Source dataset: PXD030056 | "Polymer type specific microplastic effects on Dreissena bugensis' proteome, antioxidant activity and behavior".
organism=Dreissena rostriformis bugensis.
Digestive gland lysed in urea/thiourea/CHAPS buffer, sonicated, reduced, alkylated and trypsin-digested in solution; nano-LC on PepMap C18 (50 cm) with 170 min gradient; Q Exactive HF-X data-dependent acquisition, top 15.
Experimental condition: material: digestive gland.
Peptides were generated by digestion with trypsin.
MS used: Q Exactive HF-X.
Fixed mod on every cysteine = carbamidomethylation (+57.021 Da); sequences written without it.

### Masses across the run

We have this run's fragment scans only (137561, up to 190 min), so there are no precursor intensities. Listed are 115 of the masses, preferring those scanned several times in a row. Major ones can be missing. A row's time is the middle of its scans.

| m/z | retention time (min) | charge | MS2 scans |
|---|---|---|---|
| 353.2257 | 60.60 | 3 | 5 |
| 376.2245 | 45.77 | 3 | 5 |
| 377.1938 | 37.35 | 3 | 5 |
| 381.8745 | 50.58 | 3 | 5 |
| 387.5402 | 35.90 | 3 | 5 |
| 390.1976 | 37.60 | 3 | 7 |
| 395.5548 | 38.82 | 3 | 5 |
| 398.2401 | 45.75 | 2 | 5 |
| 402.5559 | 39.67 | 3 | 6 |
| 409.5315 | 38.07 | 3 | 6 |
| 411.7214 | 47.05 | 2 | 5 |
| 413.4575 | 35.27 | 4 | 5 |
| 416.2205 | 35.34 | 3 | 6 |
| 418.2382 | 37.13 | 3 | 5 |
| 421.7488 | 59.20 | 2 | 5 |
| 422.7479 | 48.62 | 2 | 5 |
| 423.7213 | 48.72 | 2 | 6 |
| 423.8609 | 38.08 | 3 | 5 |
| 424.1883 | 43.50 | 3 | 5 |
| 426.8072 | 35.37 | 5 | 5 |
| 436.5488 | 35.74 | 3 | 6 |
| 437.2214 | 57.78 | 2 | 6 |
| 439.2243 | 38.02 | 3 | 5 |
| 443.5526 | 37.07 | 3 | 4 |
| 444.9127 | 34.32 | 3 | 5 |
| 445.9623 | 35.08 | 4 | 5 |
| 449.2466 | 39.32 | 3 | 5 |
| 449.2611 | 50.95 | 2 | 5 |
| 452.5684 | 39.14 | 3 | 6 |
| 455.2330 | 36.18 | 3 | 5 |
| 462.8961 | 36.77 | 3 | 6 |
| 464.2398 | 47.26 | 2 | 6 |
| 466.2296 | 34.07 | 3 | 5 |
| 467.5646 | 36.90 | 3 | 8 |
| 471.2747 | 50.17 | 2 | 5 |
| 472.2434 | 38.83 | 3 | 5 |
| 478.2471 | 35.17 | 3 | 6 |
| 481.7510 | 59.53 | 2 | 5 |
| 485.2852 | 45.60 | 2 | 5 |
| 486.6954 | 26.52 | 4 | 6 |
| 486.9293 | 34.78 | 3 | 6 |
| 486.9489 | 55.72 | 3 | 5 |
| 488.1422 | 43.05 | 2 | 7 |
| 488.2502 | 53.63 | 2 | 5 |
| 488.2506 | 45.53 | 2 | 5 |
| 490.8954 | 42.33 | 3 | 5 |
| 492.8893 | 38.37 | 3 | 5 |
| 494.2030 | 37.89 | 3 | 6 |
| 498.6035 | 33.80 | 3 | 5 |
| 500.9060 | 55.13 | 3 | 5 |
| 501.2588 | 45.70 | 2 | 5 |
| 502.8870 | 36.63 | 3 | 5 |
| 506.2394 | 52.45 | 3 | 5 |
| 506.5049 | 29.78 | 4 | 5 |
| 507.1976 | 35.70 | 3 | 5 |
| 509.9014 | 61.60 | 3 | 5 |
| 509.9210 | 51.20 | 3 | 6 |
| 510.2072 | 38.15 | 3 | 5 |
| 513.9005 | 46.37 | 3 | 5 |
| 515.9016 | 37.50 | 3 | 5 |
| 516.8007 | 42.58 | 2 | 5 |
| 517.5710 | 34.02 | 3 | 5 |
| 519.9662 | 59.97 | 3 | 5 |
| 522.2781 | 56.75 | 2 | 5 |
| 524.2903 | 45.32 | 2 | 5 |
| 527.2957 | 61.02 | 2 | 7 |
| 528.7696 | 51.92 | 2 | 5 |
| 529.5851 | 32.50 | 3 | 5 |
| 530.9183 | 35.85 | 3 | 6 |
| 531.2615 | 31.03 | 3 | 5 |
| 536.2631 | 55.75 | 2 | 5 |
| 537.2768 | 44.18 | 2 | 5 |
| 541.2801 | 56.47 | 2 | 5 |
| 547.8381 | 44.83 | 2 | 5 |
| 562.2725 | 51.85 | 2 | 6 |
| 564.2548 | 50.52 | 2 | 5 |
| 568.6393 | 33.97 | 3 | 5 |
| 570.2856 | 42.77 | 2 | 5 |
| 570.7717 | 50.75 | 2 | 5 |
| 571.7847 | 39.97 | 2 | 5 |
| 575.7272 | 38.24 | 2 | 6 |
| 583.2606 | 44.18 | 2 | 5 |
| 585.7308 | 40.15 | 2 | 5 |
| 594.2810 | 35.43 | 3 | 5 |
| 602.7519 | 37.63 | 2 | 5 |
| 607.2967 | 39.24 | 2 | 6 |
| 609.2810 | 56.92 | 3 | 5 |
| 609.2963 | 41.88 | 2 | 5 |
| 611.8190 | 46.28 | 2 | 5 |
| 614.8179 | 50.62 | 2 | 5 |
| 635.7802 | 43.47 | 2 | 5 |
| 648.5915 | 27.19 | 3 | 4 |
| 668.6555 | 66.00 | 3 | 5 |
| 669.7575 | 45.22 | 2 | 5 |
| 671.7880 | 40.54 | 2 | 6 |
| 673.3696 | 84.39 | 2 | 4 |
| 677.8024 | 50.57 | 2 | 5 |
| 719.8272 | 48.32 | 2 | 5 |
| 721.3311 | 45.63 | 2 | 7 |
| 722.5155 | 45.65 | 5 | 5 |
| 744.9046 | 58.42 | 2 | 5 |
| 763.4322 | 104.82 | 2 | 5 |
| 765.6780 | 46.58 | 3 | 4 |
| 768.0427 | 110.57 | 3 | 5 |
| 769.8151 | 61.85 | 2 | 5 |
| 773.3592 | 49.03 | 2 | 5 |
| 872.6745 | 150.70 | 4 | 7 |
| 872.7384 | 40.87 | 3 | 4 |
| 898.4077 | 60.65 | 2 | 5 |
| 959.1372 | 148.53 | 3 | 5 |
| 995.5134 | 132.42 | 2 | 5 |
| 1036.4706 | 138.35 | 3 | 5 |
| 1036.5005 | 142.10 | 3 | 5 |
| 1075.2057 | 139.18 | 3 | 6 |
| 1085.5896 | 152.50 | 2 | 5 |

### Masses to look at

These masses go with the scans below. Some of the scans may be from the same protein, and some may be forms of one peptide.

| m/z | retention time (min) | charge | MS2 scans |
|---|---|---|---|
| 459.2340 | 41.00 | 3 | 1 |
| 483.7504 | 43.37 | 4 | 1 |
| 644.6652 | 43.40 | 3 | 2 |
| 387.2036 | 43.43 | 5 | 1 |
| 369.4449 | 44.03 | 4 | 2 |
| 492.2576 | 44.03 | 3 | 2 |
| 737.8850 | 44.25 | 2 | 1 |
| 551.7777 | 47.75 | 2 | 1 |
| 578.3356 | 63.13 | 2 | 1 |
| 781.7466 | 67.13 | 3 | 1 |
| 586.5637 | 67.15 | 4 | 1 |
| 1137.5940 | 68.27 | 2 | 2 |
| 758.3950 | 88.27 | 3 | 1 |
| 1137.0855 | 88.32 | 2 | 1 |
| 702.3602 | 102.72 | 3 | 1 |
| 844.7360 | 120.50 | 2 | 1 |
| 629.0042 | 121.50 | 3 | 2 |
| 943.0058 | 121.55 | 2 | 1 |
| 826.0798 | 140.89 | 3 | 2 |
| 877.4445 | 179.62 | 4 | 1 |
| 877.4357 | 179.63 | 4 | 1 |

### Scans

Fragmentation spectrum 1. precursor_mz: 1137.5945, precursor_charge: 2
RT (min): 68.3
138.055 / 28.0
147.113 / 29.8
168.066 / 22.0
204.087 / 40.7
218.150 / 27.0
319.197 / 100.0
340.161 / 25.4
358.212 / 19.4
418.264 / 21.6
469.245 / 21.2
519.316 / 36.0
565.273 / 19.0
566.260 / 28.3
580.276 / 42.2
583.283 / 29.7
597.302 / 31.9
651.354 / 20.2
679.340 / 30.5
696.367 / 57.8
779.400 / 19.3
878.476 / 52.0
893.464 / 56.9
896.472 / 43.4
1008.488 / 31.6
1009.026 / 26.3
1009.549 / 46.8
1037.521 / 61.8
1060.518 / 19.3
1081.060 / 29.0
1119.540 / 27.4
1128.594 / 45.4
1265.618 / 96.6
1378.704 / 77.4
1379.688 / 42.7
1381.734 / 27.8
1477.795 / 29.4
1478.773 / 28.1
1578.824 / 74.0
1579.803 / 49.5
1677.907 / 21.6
Match: ISGPNQVTVIKEDGSSEIVTAK picked at isotope +2 [0.90]
Ion assignments:
y1 +K: 147.113
y2 +A: 218.150
y3 +T: 319.197
y4 +V: 418.264
b5: 469.245
b6 +Q: 597.302
b7 +V: 696.367
b9 +TV: 896.472
b10 +I: 1009.549
b13 +KED: 1381.734
b6-17: 580.276
b7-17: 679.340
b8-18: 779.400
b9-18: 878.476
PNQ internal: 340.161

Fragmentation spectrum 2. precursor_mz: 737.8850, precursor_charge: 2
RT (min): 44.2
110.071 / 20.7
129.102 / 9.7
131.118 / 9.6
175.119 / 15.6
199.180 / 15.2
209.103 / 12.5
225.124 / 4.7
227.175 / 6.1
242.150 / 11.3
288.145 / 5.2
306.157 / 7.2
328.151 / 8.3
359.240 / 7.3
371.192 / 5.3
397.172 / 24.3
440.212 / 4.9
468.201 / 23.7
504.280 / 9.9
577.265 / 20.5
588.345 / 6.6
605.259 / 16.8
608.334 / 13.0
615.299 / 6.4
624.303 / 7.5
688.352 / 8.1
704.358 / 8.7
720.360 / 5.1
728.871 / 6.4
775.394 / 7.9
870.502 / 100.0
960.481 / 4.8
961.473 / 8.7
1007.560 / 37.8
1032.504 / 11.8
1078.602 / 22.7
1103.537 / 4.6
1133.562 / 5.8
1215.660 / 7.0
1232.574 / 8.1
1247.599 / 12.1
Match: VCHAHPTIAEALR [0.99]
Ion assignments:
y1 +R: 175.119
y3 +AL: 359.240
y8: 870.502
y9 +H: 1007.560
y9(2+): 504.280
y10 +A: 1078.602
y11 +H: 1215.660
y11(2+): 608.334
y12(2+) +C: 688.352
b4: 468.201
b5 +H: 605.259
a5: 577.265
precursor-18(2+): 728.871
HA internal: 209.103
AHP internal: 306.157
imm. H: 110.071
Probably mixed in: LQEAEQAAETANAK [z=2] - b2 242.150, b3 371.192, y7 704.358, y8 775.394, y11 1103.537, y12 1232.574

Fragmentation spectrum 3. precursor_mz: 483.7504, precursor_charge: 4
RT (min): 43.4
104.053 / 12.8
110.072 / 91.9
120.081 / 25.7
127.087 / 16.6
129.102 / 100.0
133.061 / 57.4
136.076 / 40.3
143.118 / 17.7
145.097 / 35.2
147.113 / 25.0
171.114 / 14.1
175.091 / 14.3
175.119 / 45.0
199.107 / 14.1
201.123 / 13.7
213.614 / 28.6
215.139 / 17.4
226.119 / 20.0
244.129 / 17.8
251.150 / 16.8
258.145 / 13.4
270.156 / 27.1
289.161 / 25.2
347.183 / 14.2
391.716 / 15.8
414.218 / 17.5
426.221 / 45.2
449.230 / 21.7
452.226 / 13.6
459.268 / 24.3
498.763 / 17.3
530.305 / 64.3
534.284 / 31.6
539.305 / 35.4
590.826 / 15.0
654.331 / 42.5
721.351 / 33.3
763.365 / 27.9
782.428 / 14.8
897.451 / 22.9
Match: NSHLYHLAVDKDLHNR [0.99]
Ion assignments:
y1 +R: 175.119
y2 +N: 289.161
y3 +H: 426.221
y3(2+): 213.614
y4 +L: 539.305
y4(2+): 270.156
y5 +D: 654.331
y6 +K: 782.428
y6(2+): 391.716
y7 +D: 897.451
y7(2+): 449.230
y8(2+) +V: 498.763
y9(2+) +A: 534.284
y10(2+) +L: 590.826
b4: 452.226
AV-28 internal: 143.118
AV internal: 171.114
DK internal: 244.129
HL internal: 251.150
imm. H: 110.072
imm. Y: 136.076

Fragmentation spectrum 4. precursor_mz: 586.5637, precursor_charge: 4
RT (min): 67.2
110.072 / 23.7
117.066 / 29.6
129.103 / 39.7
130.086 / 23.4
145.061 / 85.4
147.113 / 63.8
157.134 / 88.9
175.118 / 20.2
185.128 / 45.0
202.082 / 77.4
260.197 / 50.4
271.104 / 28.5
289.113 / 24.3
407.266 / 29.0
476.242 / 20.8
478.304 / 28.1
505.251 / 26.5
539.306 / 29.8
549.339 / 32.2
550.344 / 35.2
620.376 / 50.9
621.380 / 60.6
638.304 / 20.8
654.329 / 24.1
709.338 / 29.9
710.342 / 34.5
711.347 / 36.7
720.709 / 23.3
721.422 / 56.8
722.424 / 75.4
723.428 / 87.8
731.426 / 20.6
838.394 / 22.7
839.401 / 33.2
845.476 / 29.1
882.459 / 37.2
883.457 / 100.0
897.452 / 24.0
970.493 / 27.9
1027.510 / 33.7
Compared with scan 3, the neutral mass is about 411.25 Da heavier. The peaks in common include scan 3's y1, y4, y5 and y7.
Match: ALLNNSHLYHLAVDKDLHNR [0.90]
Ion assignments:
y1 +R: 175.118
y4 +LHN: 539.306
y5 +D: 654.329
y7 +DK: 897.452
b2 +AL: 185.128
a2: 157.134
imm. H: 110.072
Probably mixed in: SGGSCTAAAFLK [z=2] - b2 145.061, y1 147.113, b3 202.082, y2 260.197, b4 289.113, y3 407.266, y4 478.304, y5 549.339, y6 620.376, y7 721.422

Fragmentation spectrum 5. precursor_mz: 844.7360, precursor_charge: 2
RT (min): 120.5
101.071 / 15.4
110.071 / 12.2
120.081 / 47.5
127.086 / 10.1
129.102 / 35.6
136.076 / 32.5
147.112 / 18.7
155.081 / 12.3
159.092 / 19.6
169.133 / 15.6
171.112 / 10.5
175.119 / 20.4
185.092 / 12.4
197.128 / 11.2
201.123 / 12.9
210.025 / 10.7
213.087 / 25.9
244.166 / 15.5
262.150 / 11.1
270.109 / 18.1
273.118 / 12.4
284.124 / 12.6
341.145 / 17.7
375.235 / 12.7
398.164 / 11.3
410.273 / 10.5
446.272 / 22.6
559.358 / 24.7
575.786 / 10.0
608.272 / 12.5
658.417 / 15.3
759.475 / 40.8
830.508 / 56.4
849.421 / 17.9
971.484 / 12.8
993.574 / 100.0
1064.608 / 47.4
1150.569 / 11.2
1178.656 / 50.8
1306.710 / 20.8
Match: no peptide assigned

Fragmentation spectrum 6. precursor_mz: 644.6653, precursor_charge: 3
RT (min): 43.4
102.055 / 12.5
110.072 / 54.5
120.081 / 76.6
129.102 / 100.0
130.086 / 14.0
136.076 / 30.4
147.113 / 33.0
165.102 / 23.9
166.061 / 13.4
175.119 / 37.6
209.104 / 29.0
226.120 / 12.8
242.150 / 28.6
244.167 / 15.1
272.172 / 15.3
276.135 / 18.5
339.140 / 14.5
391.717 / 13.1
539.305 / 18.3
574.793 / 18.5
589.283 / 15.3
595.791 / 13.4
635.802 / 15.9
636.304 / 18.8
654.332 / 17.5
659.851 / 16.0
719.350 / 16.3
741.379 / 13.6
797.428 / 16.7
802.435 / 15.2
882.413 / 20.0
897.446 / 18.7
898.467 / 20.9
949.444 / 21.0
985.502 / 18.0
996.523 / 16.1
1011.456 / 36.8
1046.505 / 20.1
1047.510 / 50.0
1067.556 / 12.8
Same neutral mass as scan 3, at another charge and at about the same time. Recurring here: scan 3's y1, y4, y5, y6(2+) and y7.
Match: NSHLYHLAVDKDLHNR [0.99]
Ion assignments:
y1 +R: 175.119
y4 +LHN: 539.305
y5 +D: 654.332
y6(2+) +K: 391.717
y7 +D: 897.446
y8 +V: 996.523
y9 +A: 1067.556
y13(2+): 797.428
b3 +NSH: 339.140
imm. H: 110.072
imm. Y: 136.076

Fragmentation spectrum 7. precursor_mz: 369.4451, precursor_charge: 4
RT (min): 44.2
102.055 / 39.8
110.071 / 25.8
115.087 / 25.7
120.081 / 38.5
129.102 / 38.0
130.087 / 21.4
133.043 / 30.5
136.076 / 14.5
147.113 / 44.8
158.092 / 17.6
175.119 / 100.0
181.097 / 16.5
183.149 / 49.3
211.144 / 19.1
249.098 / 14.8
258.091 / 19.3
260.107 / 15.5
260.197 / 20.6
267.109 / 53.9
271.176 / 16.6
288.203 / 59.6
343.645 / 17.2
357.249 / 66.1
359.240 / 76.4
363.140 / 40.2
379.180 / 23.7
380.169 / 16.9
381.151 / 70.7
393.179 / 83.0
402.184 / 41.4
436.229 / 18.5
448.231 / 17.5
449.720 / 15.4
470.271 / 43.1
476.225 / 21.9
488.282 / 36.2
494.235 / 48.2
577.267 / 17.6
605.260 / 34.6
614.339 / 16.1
The same neutral mass as scan 2, in a different charge state and at about the same time. Shared peaks include that scan's b5, y1 and y3.
Match: VCHAHPTIAEALR [0.99]
Ion assignments:
y1 +R: 175.119
y2 +L: 288.203
y3 +A: 359.240
y4 +E: 488.282
b2 +VC: 260.107
b5 +HAH: 605.260
b7(2+) +PT: 402.184
y1-17: 158.092
y2-17: 271.176
y4-18: 470.271
b7-18(2+): 393.179
b8-18(2+): 449.720
a5: 577.267
imm. E: 102.055
imm. H: 110.071
imm. C(cam): 133.043

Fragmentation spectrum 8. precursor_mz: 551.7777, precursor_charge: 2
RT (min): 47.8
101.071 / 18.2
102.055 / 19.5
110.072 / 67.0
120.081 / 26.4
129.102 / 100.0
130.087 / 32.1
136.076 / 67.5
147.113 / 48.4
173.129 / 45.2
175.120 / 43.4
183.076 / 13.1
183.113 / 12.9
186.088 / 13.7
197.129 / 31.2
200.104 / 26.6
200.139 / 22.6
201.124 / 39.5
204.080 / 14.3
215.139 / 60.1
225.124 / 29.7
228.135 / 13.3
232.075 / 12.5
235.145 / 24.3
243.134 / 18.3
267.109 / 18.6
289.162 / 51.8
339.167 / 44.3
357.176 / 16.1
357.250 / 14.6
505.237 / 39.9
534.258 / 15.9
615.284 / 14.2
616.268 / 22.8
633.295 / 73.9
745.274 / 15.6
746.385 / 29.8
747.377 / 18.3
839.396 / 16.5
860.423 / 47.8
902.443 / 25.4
Match: ELNIQTDNR [0.99]
Ion assignments:
y1 +R: 175.120
y2 +N: 289.162
y4 +TD: 505.237
y5 +Q: 633.295
y6 +I: 746.385
y7 +N: 860.423
b2 +EL: 243.134
b3 +N: 357.176
y5-18: 615.284
y5-17: 616.268
b2-18: 225.124
b3-18: 339.167
a1: 102.055
a2: 215.139
LN-28 internal: 200.139
LN internal: 228.135
imm. Q: 101.071

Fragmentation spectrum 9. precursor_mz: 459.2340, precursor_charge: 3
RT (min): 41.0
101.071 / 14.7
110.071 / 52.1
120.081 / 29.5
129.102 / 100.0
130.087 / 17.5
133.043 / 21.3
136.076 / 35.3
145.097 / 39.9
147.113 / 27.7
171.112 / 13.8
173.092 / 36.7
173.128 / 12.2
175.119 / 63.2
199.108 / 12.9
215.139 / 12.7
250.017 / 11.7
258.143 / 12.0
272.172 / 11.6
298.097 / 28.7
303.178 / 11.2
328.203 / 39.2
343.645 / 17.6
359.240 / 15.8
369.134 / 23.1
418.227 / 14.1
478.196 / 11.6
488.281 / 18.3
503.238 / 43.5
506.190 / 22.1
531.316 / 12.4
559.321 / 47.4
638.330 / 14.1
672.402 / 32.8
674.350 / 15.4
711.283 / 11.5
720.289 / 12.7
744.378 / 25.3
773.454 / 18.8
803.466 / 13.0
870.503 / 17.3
Relative to scan 7, the neutral mass is about 99.07 Da lighter. Shared peaks include that scan's y1, y3 and y4. Moved by the same mass: that scan's b5 to 506.190 (b4 here).
Match: CHAHPTIAEALR [0.99]
Ion assignments:
y1 +R: 175.119
y3 +AL: 359.240
y4 +E: 488.281
y5 +A: 559.321
y6 +I: 672.402
y7 +T: 773.454
y8 +P: 870.503
b2 +CH: 298.097
b3 +A: 369.134
b4 +H: 506.190
b6-18(2+): 343.645
a1: 133.043
a4: 478.196
imm. H: 110.071

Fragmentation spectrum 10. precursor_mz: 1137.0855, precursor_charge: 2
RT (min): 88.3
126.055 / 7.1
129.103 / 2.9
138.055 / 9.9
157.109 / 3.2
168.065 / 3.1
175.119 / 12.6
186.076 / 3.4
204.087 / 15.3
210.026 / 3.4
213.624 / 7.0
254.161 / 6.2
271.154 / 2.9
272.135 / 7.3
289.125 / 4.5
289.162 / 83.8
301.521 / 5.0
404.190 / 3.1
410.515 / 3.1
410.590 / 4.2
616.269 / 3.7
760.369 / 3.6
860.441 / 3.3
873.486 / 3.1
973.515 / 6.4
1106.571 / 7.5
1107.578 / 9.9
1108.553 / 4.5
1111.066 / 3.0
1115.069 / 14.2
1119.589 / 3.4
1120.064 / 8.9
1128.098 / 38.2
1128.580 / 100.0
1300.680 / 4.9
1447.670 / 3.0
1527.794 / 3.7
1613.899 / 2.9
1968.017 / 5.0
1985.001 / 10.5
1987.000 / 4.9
Compared with scan 8, the neutral mass is about 1170.62 Da heavier. Shared peaks include scan 8's y1 and y2. Moved by the same mass: scan 8's b3 to 1527.794 (b13 here).
Match: RPYTQNLGLQELNIQTDNR [0.90]
Ion assignments:
y1 +R: 175.119
y2 +N: 289.162
y3 +D: 404.190
y8: 973.515
b2 +RP: 254.161
b6: 760.369
b11: 1300.680
b13 +LN: 1527.794
b17: 1985.001
y1-18: 157.109
y2-17: 272.135
y5-17: 616.269
b17-17: 1968.017
precursor-18(2+): 1128.098
precursor-17(2+): 1128.580

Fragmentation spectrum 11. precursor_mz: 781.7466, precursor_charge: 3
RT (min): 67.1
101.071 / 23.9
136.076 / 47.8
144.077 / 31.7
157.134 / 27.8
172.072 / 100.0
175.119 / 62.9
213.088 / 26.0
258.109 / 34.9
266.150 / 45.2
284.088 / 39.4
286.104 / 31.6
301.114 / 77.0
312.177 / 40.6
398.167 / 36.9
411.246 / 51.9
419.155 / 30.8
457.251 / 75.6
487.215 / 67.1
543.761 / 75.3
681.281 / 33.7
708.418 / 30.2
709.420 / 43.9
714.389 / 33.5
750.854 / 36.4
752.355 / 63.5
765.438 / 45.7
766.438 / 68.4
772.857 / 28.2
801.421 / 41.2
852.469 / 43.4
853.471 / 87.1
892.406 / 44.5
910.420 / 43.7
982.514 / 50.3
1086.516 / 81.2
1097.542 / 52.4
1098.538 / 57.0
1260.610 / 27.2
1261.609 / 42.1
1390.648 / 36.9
Match: ALLNNSHLYHLAVDKDLHNR [0.60]
Ion assignments:
y1 +R: 175.119
a2: 157.134
imm. Y: 136.076

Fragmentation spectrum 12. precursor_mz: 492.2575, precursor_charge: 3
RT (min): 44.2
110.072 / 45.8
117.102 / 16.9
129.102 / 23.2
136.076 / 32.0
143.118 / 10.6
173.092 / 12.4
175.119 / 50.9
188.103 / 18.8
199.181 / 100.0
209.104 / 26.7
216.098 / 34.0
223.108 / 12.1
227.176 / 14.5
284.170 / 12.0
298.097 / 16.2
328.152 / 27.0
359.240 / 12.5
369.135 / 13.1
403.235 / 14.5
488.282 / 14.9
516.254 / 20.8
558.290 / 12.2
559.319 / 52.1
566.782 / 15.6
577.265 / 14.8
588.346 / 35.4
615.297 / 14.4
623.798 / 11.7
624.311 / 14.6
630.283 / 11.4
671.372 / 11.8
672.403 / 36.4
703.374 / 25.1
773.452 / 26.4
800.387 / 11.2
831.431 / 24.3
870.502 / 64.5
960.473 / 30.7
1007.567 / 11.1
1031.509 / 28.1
The same neutral mass as scan 7, at another charge and at about the same time. Recurring here: that scan's y1, y3 and y4.
Match: VCHAHPTIAEALR [0.99]
Ion assignments:
y1 +R: 175.119
y3 +AL: 359.240
y4 +E: 488.282
y5 +A: 559.319
y6 +I: 672.403
y7 +T: 773.452
y8 +P: 870.502
y9 +H: 1007.567
CHA internal: 369.135
imm. H: 110.072

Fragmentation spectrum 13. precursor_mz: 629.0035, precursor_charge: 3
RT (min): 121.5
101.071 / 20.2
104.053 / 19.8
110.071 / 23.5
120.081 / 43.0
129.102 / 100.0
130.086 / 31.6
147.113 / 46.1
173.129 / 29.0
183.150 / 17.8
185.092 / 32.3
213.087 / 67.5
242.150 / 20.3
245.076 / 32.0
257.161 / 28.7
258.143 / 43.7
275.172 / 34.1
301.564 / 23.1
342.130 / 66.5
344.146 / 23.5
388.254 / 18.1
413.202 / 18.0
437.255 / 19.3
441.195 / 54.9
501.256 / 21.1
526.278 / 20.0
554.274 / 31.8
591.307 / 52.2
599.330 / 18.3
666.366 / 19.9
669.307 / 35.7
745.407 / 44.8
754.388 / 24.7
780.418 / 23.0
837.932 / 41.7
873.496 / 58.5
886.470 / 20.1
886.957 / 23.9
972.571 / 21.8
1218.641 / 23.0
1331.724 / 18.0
Match: IPDEVIDMVKEEVIQK [0.99]
Ion assignments:
y1 +K: 147.113
y2 +Q: 275.172
y3 +I: 388.254
y6 +EEV: 745.407
y7 +K: 873.496
y7(2+): 437.255
y8 +V: 972.571
y10 +DM: 1218.641
y11 +I: 1331.724
y11(2+): 666.366
y13(2+) +EV: 780.418
y14(2+) +D: 837.932
y15(2+) +P: 886.470
y15(3+): 591.307
b5: 554.274
y1-18: 129.102
y1-17: 130.086
y2-18: 257.161
y2-17: 258.143
a2: 183.150
PD-28 internal: 185.092
PD internal: 213.087
IQ internal: 242.150
DE internal: 245.076
PDE internal: 342.130
DEV internal: 344.146
PDEV internal: 441.195
PDEVID internal: 669.307
imm. Q: 101.071
imm. M: 104.053

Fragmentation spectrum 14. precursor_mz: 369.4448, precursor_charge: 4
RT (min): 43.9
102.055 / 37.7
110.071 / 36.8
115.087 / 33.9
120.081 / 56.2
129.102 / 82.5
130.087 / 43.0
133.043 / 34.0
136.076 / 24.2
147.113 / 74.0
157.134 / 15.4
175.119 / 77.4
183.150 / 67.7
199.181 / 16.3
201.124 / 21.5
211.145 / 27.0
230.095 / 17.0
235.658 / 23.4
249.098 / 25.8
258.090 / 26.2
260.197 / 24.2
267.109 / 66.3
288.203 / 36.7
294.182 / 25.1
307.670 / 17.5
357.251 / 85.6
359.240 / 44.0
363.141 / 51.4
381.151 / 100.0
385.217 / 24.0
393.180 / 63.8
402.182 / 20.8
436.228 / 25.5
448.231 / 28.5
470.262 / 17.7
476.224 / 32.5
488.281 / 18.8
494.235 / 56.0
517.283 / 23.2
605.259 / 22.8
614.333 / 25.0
Same neutral mass as scan 12, at another charge and at about the same time. The peaks in common include that scan's y1, y3 and y4.
Match: VCHAHPTIAEALR [0.99]
Ion assignments:
y1 +R: 175.119
y2 +L: 288.203
y3 +A: 359.240
y4 +E: 488.281
b5: 605.259
b7(2+) +PT: 402.182
b7-18(2+): 393.180
imm. E: 102.055
imm. H: 110.071
imm. C(cam): 133.043

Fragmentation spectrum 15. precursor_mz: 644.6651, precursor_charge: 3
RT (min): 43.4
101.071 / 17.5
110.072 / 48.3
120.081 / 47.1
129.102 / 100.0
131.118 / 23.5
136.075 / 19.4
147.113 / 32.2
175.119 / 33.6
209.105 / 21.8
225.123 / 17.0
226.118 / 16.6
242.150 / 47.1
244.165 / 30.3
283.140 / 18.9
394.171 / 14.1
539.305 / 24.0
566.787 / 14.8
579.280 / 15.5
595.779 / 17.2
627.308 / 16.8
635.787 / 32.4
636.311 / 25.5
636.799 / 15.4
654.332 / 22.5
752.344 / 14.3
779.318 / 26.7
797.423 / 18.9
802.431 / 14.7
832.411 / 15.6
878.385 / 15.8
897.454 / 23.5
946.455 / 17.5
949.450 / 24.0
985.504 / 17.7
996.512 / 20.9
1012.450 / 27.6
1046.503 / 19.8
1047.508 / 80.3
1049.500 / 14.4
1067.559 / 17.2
The same precursor as scan 6 and at about the same time. Shared peaks include that scan's y1, y4, y5, y7, y9 and y13(2+).
Match: NSHLYHLAVDKDLHNR [0.99]
Ion assignments:
y1 +R: 175.119
y4 +LHN: 539.305
y5 +D: 654.332
y7 +DK: 897.454
y9 +AV: 1067.559
y13(2+): 797.423
b6: 752.344
imm. H: 110.072
imm. Y: 136.075

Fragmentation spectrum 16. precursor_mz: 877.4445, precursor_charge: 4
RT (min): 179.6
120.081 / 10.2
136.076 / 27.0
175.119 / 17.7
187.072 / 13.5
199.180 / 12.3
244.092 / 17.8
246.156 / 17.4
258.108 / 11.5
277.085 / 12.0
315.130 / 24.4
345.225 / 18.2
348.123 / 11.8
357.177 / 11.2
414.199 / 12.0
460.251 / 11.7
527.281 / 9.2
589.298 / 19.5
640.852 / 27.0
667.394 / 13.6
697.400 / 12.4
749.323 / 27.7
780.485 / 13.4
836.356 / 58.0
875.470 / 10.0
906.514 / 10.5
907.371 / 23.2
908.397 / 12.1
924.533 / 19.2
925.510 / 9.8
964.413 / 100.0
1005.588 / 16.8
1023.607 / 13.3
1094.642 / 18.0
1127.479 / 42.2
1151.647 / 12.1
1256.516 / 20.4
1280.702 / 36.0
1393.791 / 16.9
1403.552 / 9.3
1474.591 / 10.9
Match: ILGVHFIGSVAGELINEAVLAM[+15.9949]EYGASCEDVAR [0.90]
Ion assignments:
y1 +R: 175.119
y2 +A: 246.156
y3 +V: 345.225
y4 +D: 460.251
y5 +E: 589.298
y6 +C: 749.323
y7 +S: 836.356
y9 +GA: 964.413
y10 +Y: 1127.479
y11 +E: 1256.516
y12 +M[+15.9949]: 1403.552
y13 +A: 1474.591
b6: 667.394
b7 +I: 780.485
b9 +GS: 924.533
b10 +V: 1023.607
b11 +A: 1094.642
b12 +G: 1151.647
b13 +E: 1280.702
b13(2+): 640.852
b14 +L: 1393.791
b14(2+): 697.400
b17(2+) +INE: 875.470
b9-18: 906.514
b10-18: 1005.588
a2: 199.180
GE internal: 187.072
NE internal: 244.092
AGE internal: 258.108
M[+15.9949]E internal: 277.085
NEA internal: 315.130
AM[+15.9949]E internal: 348.123
INE internal: 357.177
NEAV internal: 414.199
imm. F: 120.081
imm. Y: 136.076

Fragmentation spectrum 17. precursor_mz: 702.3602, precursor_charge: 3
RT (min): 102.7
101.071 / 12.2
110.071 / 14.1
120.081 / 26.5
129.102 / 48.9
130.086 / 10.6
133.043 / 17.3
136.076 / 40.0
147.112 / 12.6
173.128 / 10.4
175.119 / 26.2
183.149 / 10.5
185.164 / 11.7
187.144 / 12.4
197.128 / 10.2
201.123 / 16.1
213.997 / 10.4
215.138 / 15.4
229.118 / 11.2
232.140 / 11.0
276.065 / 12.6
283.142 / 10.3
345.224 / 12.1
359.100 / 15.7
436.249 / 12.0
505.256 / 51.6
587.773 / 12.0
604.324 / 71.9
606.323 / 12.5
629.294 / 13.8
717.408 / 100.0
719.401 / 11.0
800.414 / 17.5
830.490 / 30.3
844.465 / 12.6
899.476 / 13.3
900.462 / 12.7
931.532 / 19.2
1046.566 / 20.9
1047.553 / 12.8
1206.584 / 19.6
Match: N[+0.9840]GKKEELVCDTLLVCIGR [0.80]
Ion assignments:
y1 +R: 175.119
y2 +G: 232.140
y3 +I: 345.224
y4 +C: 505.256
y5 +V: 604.324
y6 +L: 717.408
y7 +L: 830.490
y8 +T: 931.532
y9 +D: 1046.566
y10 +C: 1206.584
b7: 800.414
b8 +V: 899.476
b10(2+) +CD: 587.773
b3-18: 283.142
b11-18(2+): 629.294
TL-28 internal: 187.144
TL-18 internal: 197.128
TL internal: 215.138
CD internal: 276.065
imm. C(cam): 133.043

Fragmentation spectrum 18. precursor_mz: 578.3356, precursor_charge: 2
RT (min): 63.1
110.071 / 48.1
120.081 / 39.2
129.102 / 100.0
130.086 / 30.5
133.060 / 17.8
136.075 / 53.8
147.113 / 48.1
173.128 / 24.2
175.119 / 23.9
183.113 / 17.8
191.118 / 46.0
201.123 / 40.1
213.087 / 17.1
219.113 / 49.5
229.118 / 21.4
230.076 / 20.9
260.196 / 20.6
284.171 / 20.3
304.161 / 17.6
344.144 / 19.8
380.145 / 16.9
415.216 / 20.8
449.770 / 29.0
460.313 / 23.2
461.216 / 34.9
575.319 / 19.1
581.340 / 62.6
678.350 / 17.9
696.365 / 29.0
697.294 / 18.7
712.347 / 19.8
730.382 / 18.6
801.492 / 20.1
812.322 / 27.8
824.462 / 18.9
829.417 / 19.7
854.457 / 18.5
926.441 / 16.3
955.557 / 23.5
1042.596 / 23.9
Match: ISGPNQVTVIK [0.90]
Ion assignments:
y1 +K: 147.113
y2 +I: 260.196
y4 +TV: 460.313
y8(2+): 449.770
y9 +G: 955.557
y10 +S: 1042.596
b2 +IS: 201.123
b7: 696.365
y1-18: 129.102
y1-17: 130.086
b2-18: 183.113
b7-18: 678.350
a2: 173.128

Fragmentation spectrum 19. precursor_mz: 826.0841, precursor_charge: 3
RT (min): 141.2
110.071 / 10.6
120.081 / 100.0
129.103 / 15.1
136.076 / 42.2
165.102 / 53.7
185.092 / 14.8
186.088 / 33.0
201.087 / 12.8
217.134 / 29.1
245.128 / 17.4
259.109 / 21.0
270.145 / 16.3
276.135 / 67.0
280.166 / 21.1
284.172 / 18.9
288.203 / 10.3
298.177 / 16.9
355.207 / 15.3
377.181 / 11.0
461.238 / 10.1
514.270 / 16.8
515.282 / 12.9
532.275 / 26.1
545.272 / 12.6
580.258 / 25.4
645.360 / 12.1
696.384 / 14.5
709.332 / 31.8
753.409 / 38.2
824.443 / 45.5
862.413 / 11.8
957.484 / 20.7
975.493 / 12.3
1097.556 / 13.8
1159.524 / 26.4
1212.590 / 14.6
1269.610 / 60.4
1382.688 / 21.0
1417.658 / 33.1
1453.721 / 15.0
Match: FQTSVPSIYAIGDCIAGPMLAHK [0.99]
Ion assignments:
y2 +HK: 284.172
y3 +A: 355.207
y6 +PML: 696.384
y7 +G: 753.409
y8 +A: 824.443
y10 +CI: 1097.556
y11 +D: 1212.590
y12 +G: 1269.610
y13 +I: 1382.688
y14 +A: 1453.721
y18(2+): 957.484
b2 +FQ: 276.135
b3 +T: 377.181
y1-18: 129.103
b2-17: 259.109
b5-18: 545.272
PS internal: 185.092
PSI-18 internal: 280.166
PSI internal: 298.177
PSIY internal: 461.238
PSIYA internal: 532.275
PSIYAI internal: 645.360
imm. H: 110.071
imm. F: 120.081
imm. Y: 136.076

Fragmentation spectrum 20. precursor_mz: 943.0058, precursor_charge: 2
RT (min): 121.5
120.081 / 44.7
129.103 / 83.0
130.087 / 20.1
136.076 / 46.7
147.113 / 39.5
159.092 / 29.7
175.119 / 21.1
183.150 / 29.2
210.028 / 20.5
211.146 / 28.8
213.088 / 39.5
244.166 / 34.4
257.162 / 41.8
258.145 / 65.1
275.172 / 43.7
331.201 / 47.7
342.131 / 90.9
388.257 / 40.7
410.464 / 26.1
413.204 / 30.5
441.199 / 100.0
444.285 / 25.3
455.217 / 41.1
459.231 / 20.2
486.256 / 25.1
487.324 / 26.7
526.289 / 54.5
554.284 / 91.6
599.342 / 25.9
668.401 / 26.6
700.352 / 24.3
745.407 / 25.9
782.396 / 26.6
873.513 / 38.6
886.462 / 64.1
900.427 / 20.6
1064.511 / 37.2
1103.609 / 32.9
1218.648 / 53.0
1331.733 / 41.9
Same neutral mass as scan 13, in a different charge state and at about the same time. The peaks in common include that scan's y1, y2, y3, y6, y7, y10, y11 and y15(2+).
Match: IPDEVIDMVKEEVIQK [0.99]
Ion assignments:
y1 +K: 147.113
y2 +Q: 275.172
y3 +I: 388.257
y4 +V: 487.324
y6 +EE: 745.407
y7 +K: 873.513
y9 +MV: 1103.609
y10 +D: 1218.648
y11 +I: 1331.733
y15(2+): 886.462
b2 +IP: 211.146
b4 +DE: 455.217
b5 +V: 554.284
b7 +ID: 782.396
y1-18: 129.103
y1-17: 130.087
y2-18: 257.162
y2-17: 258.145
y5-17: 599.342
a2: 183.150
a5: 526.289
PD internal: 213.088
PDE internal: 342.131
PDEV internal: 441.199
VIDM internal: 459.231
VKEE internal: 486.256

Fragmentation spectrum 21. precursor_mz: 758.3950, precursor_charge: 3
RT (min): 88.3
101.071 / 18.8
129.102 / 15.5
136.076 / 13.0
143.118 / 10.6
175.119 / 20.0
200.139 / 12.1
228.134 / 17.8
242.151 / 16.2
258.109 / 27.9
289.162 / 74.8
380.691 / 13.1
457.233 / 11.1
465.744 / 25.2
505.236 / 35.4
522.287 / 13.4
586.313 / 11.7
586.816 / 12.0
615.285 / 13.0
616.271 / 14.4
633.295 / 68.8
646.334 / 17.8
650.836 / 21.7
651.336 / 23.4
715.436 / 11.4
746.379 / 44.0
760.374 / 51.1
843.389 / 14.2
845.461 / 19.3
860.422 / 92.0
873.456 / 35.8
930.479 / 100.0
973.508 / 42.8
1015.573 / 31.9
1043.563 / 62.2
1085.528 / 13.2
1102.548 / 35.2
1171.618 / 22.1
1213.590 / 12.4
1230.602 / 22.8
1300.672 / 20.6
The same neutral mass as scan 10, in a different charge state and at about the same time. The peaks in common include scan 10's b6, b11, y1, y2 and y8.
Match: RPYTQNLGLQELNIQTDNR [0.99]
Ion assignments:
y1 +R: 175.119
y2 +N: 289.162
y4 +TD: 505.236
y5 +Q: 633.295
y6 +I: 746.379
y7 +N: 860.422
y8 +L: 973.508
y9 +E: 1102.548
y10 +Q: 1230.602
b5: 646.334
b6 +N: 760.374
b6(2+): 380.691
b7 +L: 873.456
b8 +G: 930.479
b8(2+): 465.744
b9 +L: 1043.563
b9(2+): 522.287
b10 +Q: 1171.618
b10(2+): 586.313
b11 +E: 1300.672
b11(2+): 650.836
y5-18: 615.285
y5-17: 616.271
y7-17: 843.389
y9-17: 1085.528
y10-17: 1213.590
b8-17(2+): 457.233
a7: 845.461
a9: 1015.573
NL-28 internal: 200.139
NL internal: 228.134
LQ internal: 242.151
QE internal: 258.109
imm. Q: 101.071
imm. Y: 136.076
b10(2+) iso1: 586.816
b11(2+) iso1: 651.336

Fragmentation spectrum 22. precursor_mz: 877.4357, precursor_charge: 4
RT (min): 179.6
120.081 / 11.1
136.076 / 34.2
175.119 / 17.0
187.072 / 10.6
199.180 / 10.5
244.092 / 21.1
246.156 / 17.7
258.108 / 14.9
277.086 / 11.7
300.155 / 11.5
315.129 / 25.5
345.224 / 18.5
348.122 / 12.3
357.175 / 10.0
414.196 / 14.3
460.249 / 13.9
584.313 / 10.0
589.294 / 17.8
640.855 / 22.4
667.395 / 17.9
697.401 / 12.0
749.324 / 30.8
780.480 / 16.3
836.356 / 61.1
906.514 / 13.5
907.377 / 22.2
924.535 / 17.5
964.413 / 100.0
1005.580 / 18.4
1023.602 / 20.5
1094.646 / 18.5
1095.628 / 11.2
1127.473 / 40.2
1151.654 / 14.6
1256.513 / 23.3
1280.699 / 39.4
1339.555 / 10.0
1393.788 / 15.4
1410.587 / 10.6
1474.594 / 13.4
Same precursor as scan 16 and at about the same time. Recurring here: that scan's y4, y5, y6, y7, y9, y10, y11 and y13.
Match: ILGVHFIGSVAGELINEAVLAM[+15.9949]EYGASCEDVAR [0.99]
Ion assignments:
y1 +R: 175.119
y2 +A: 246.156
y3 +V: 345.224
y4 +D: 460.249
y5 +E: 589.294
y6 +C: 749.324
y7 +S: 836.356
y8 +A: 907.377
y9 +G: 964.413
y10 +Y: 1127.473
y11 +E: 1256.513
y13 +AM[+15.9949]: 1474.594
b6: 667.395
b7 +I: 780.480
b9 +GS: 924.535
b10 +V: 1023.602
b11 +A: 1094.646
b12 +G: 1151.654
b13 +E: 1280.699
b13(2+): 640.855
b14 +L: 1393.788
b14(2+): 697.401
y12-64: 1339.555
y13-64: 1410.587
b9-18: 906.514
b10-18: 1005.580
a2: 199.180
GE internal: 187.072
NE internal: 244.092
AGE internal: 258.108
M[+15.9949]E internal: 277.086
GEL internal: 300.155
NEA internal: 315.129
AM[+15.9949]E internal: 348.122
INE internal: 357.175
NEAV internal: 414.196
imm. F: 120.081
imm. Y: 136.076

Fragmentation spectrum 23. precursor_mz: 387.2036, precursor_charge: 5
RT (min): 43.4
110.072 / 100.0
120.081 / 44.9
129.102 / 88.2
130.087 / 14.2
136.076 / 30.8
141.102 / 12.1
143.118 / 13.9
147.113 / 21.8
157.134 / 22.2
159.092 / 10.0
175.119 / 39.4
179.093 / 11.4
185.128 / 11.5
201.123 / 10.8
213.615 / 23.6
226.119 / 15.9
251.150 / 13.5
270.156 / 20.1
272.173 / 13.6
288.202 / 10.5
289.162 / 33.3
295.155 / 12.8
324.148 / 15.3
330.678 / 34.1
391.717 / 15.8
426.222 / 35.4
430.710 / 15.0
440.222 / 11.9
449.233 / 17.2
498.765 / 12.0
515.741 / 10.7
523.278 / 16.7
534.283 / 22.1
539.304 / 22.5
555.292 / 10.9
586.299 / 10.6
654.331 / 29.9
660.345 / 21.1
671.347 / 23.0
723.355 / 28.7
Same neutral mass as scan 6, in a different charge state and at about the same time. Shared peaks include scan 6's y1, y4, y5 and y6(2+).
Match: NSHLYHLAVDKDLHNR [0.99]
Ion assignments:
y1 +R: 175.119
y2 +N: 289.162
y3 +H: 426.222
y3(2+): 213.615
y4 +L: 539.304
y4(2+): 270.156
y5 +D: 654.331
y6(2+) +K: 391.717
y7(2+) +D: 449.233
y8(2+) +V: 498.765
y9(2+) +A: 534.283
y7-18(2+): 440.222
LA-28 internal: 157.134
LA internal: 185.128
HL internal: 251.150
imm. H: 110.072
imm. Y: 136.076

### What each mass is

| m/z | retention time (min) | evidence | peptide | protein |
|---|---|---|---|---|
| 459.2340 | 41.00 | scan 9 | CHAHPTIAEALR | Dihydrolipoyl dehydrogenase (A0A9D4GJK4) |
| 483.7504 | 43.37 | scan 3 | NSHLYHLAVDKDLHNR | Dihydrolipoyl dehydrogenase (A0A9D4GJK4) |
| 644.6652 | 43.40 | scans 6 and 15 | NSHLYHLAVDKDLHNR | Dihydrolipoyl dehydrogenase (A0A9D4GJK4) |
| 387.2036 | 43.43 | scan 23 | NSHLYHLAVDKDLHNR | Dihydrolipoyl dehydrogenase (A0A9D4GJK4) |
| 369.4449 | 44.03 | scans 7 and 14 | VCHAHPTIAEALR | Dihydrolipoyl dehydrogenase (A0A9D4GJK4) |
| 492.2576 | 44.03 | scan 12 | VCHAHPTIAEALR | Dihydrolipoyl dehydrogenase (A0A9D4GJK4) |
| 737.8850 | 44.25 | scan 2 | VCHAHPTIAEALR | Dihydrolipoyl dehydrogenase (A0A9D4GJK4) |
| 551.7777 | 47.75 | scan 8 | ELNIQTDNR | Dihydrolipoyl dehydrogenase (A0A9D4GJK4) |
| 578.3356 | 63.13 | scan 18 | ISGPNQVTVIK | Dihydrolipoyl dehydrogenase (A0A9D4GJK4) |
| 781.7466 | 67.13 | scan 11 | ALLNNSHLYHLAVDKDLHNR (uncertain) | Dihydrolipoyl dehydrogenase (A0A9D4GJK4), if the peptide is right |
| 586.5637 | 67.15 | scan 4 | ALLNNSHLYHLAVDKDLHNR | Dihydrolipoyl dehydrogenase (A0A9D4GJK4) |
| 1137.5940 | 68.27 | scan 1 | ISGPNQVTVIKEDGSSEIVTAK picked at isotope +2 | Dihydrolipoyl dehydrogenase (A0A9D4GJK4) |
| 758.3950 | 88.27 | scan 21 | RPYTQNLGLQELNIQTDNR | Dihydrolipoyl dehydrogenase (A0A9D4GJK4) |
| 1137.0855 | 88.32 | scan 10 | RPYTQNLGLQELNIQTDNR | Dihydrolipoyl dehydrogenase (A0A9D4GJK4) |
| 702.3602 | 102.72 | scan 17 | N[+0.9840]GKKEELVCDTLLVCIGR (uncertain) | Dihydrolipoyl dehydrogenase (A0A9D4GJK4), if the peptide is right |
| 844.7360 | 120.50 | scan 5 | unassigned | - |
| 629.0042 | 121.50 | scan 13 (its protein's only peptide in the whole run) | IPDEVIDMVKEEVIQK | LSM4 (rests on one peptide) |
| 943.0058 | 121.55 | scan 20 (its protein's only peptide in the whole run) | IPDEVIDMVKEEVIQK | LSM4 (rests on one peptide) |
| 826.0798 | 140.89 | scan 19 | FQTSVPSIYAIGDCIAGPMLAHK | Dihydrolipoyl dehydrogenase (A0A9D4GJK4) |
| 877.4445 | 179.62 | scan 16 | ILGVHFIGSVAGELINEAVLAM[+15.9949]EYGASCEDVAR | Dihydrolipoyl dehydrogenase (A0A9D4GJK4) |
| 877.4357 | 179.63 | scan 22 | ILGVHFIGSVAGELINEAVLAM[+15.9949]EYGASCEDVAR | Dihydrolipoyl dehydrogenase (A0A9D4GJK4) |

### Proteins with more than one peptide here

- Scans 1, 2, 3, 4, 6, 7, 8, 9, 10, 12, 14, 15, 16, 18, 19, 21, 22 and 23: 10 peptides of Dihydrolipoyl dehydrogenase (DPMN_117738, A0A9D4GJK4, Dreissena polymorpha). These scans cover residues 88-107, 154-175, 313-331, 340-362 and 447-492 of its 506 residues. Scans 11 and 17 may belong here too.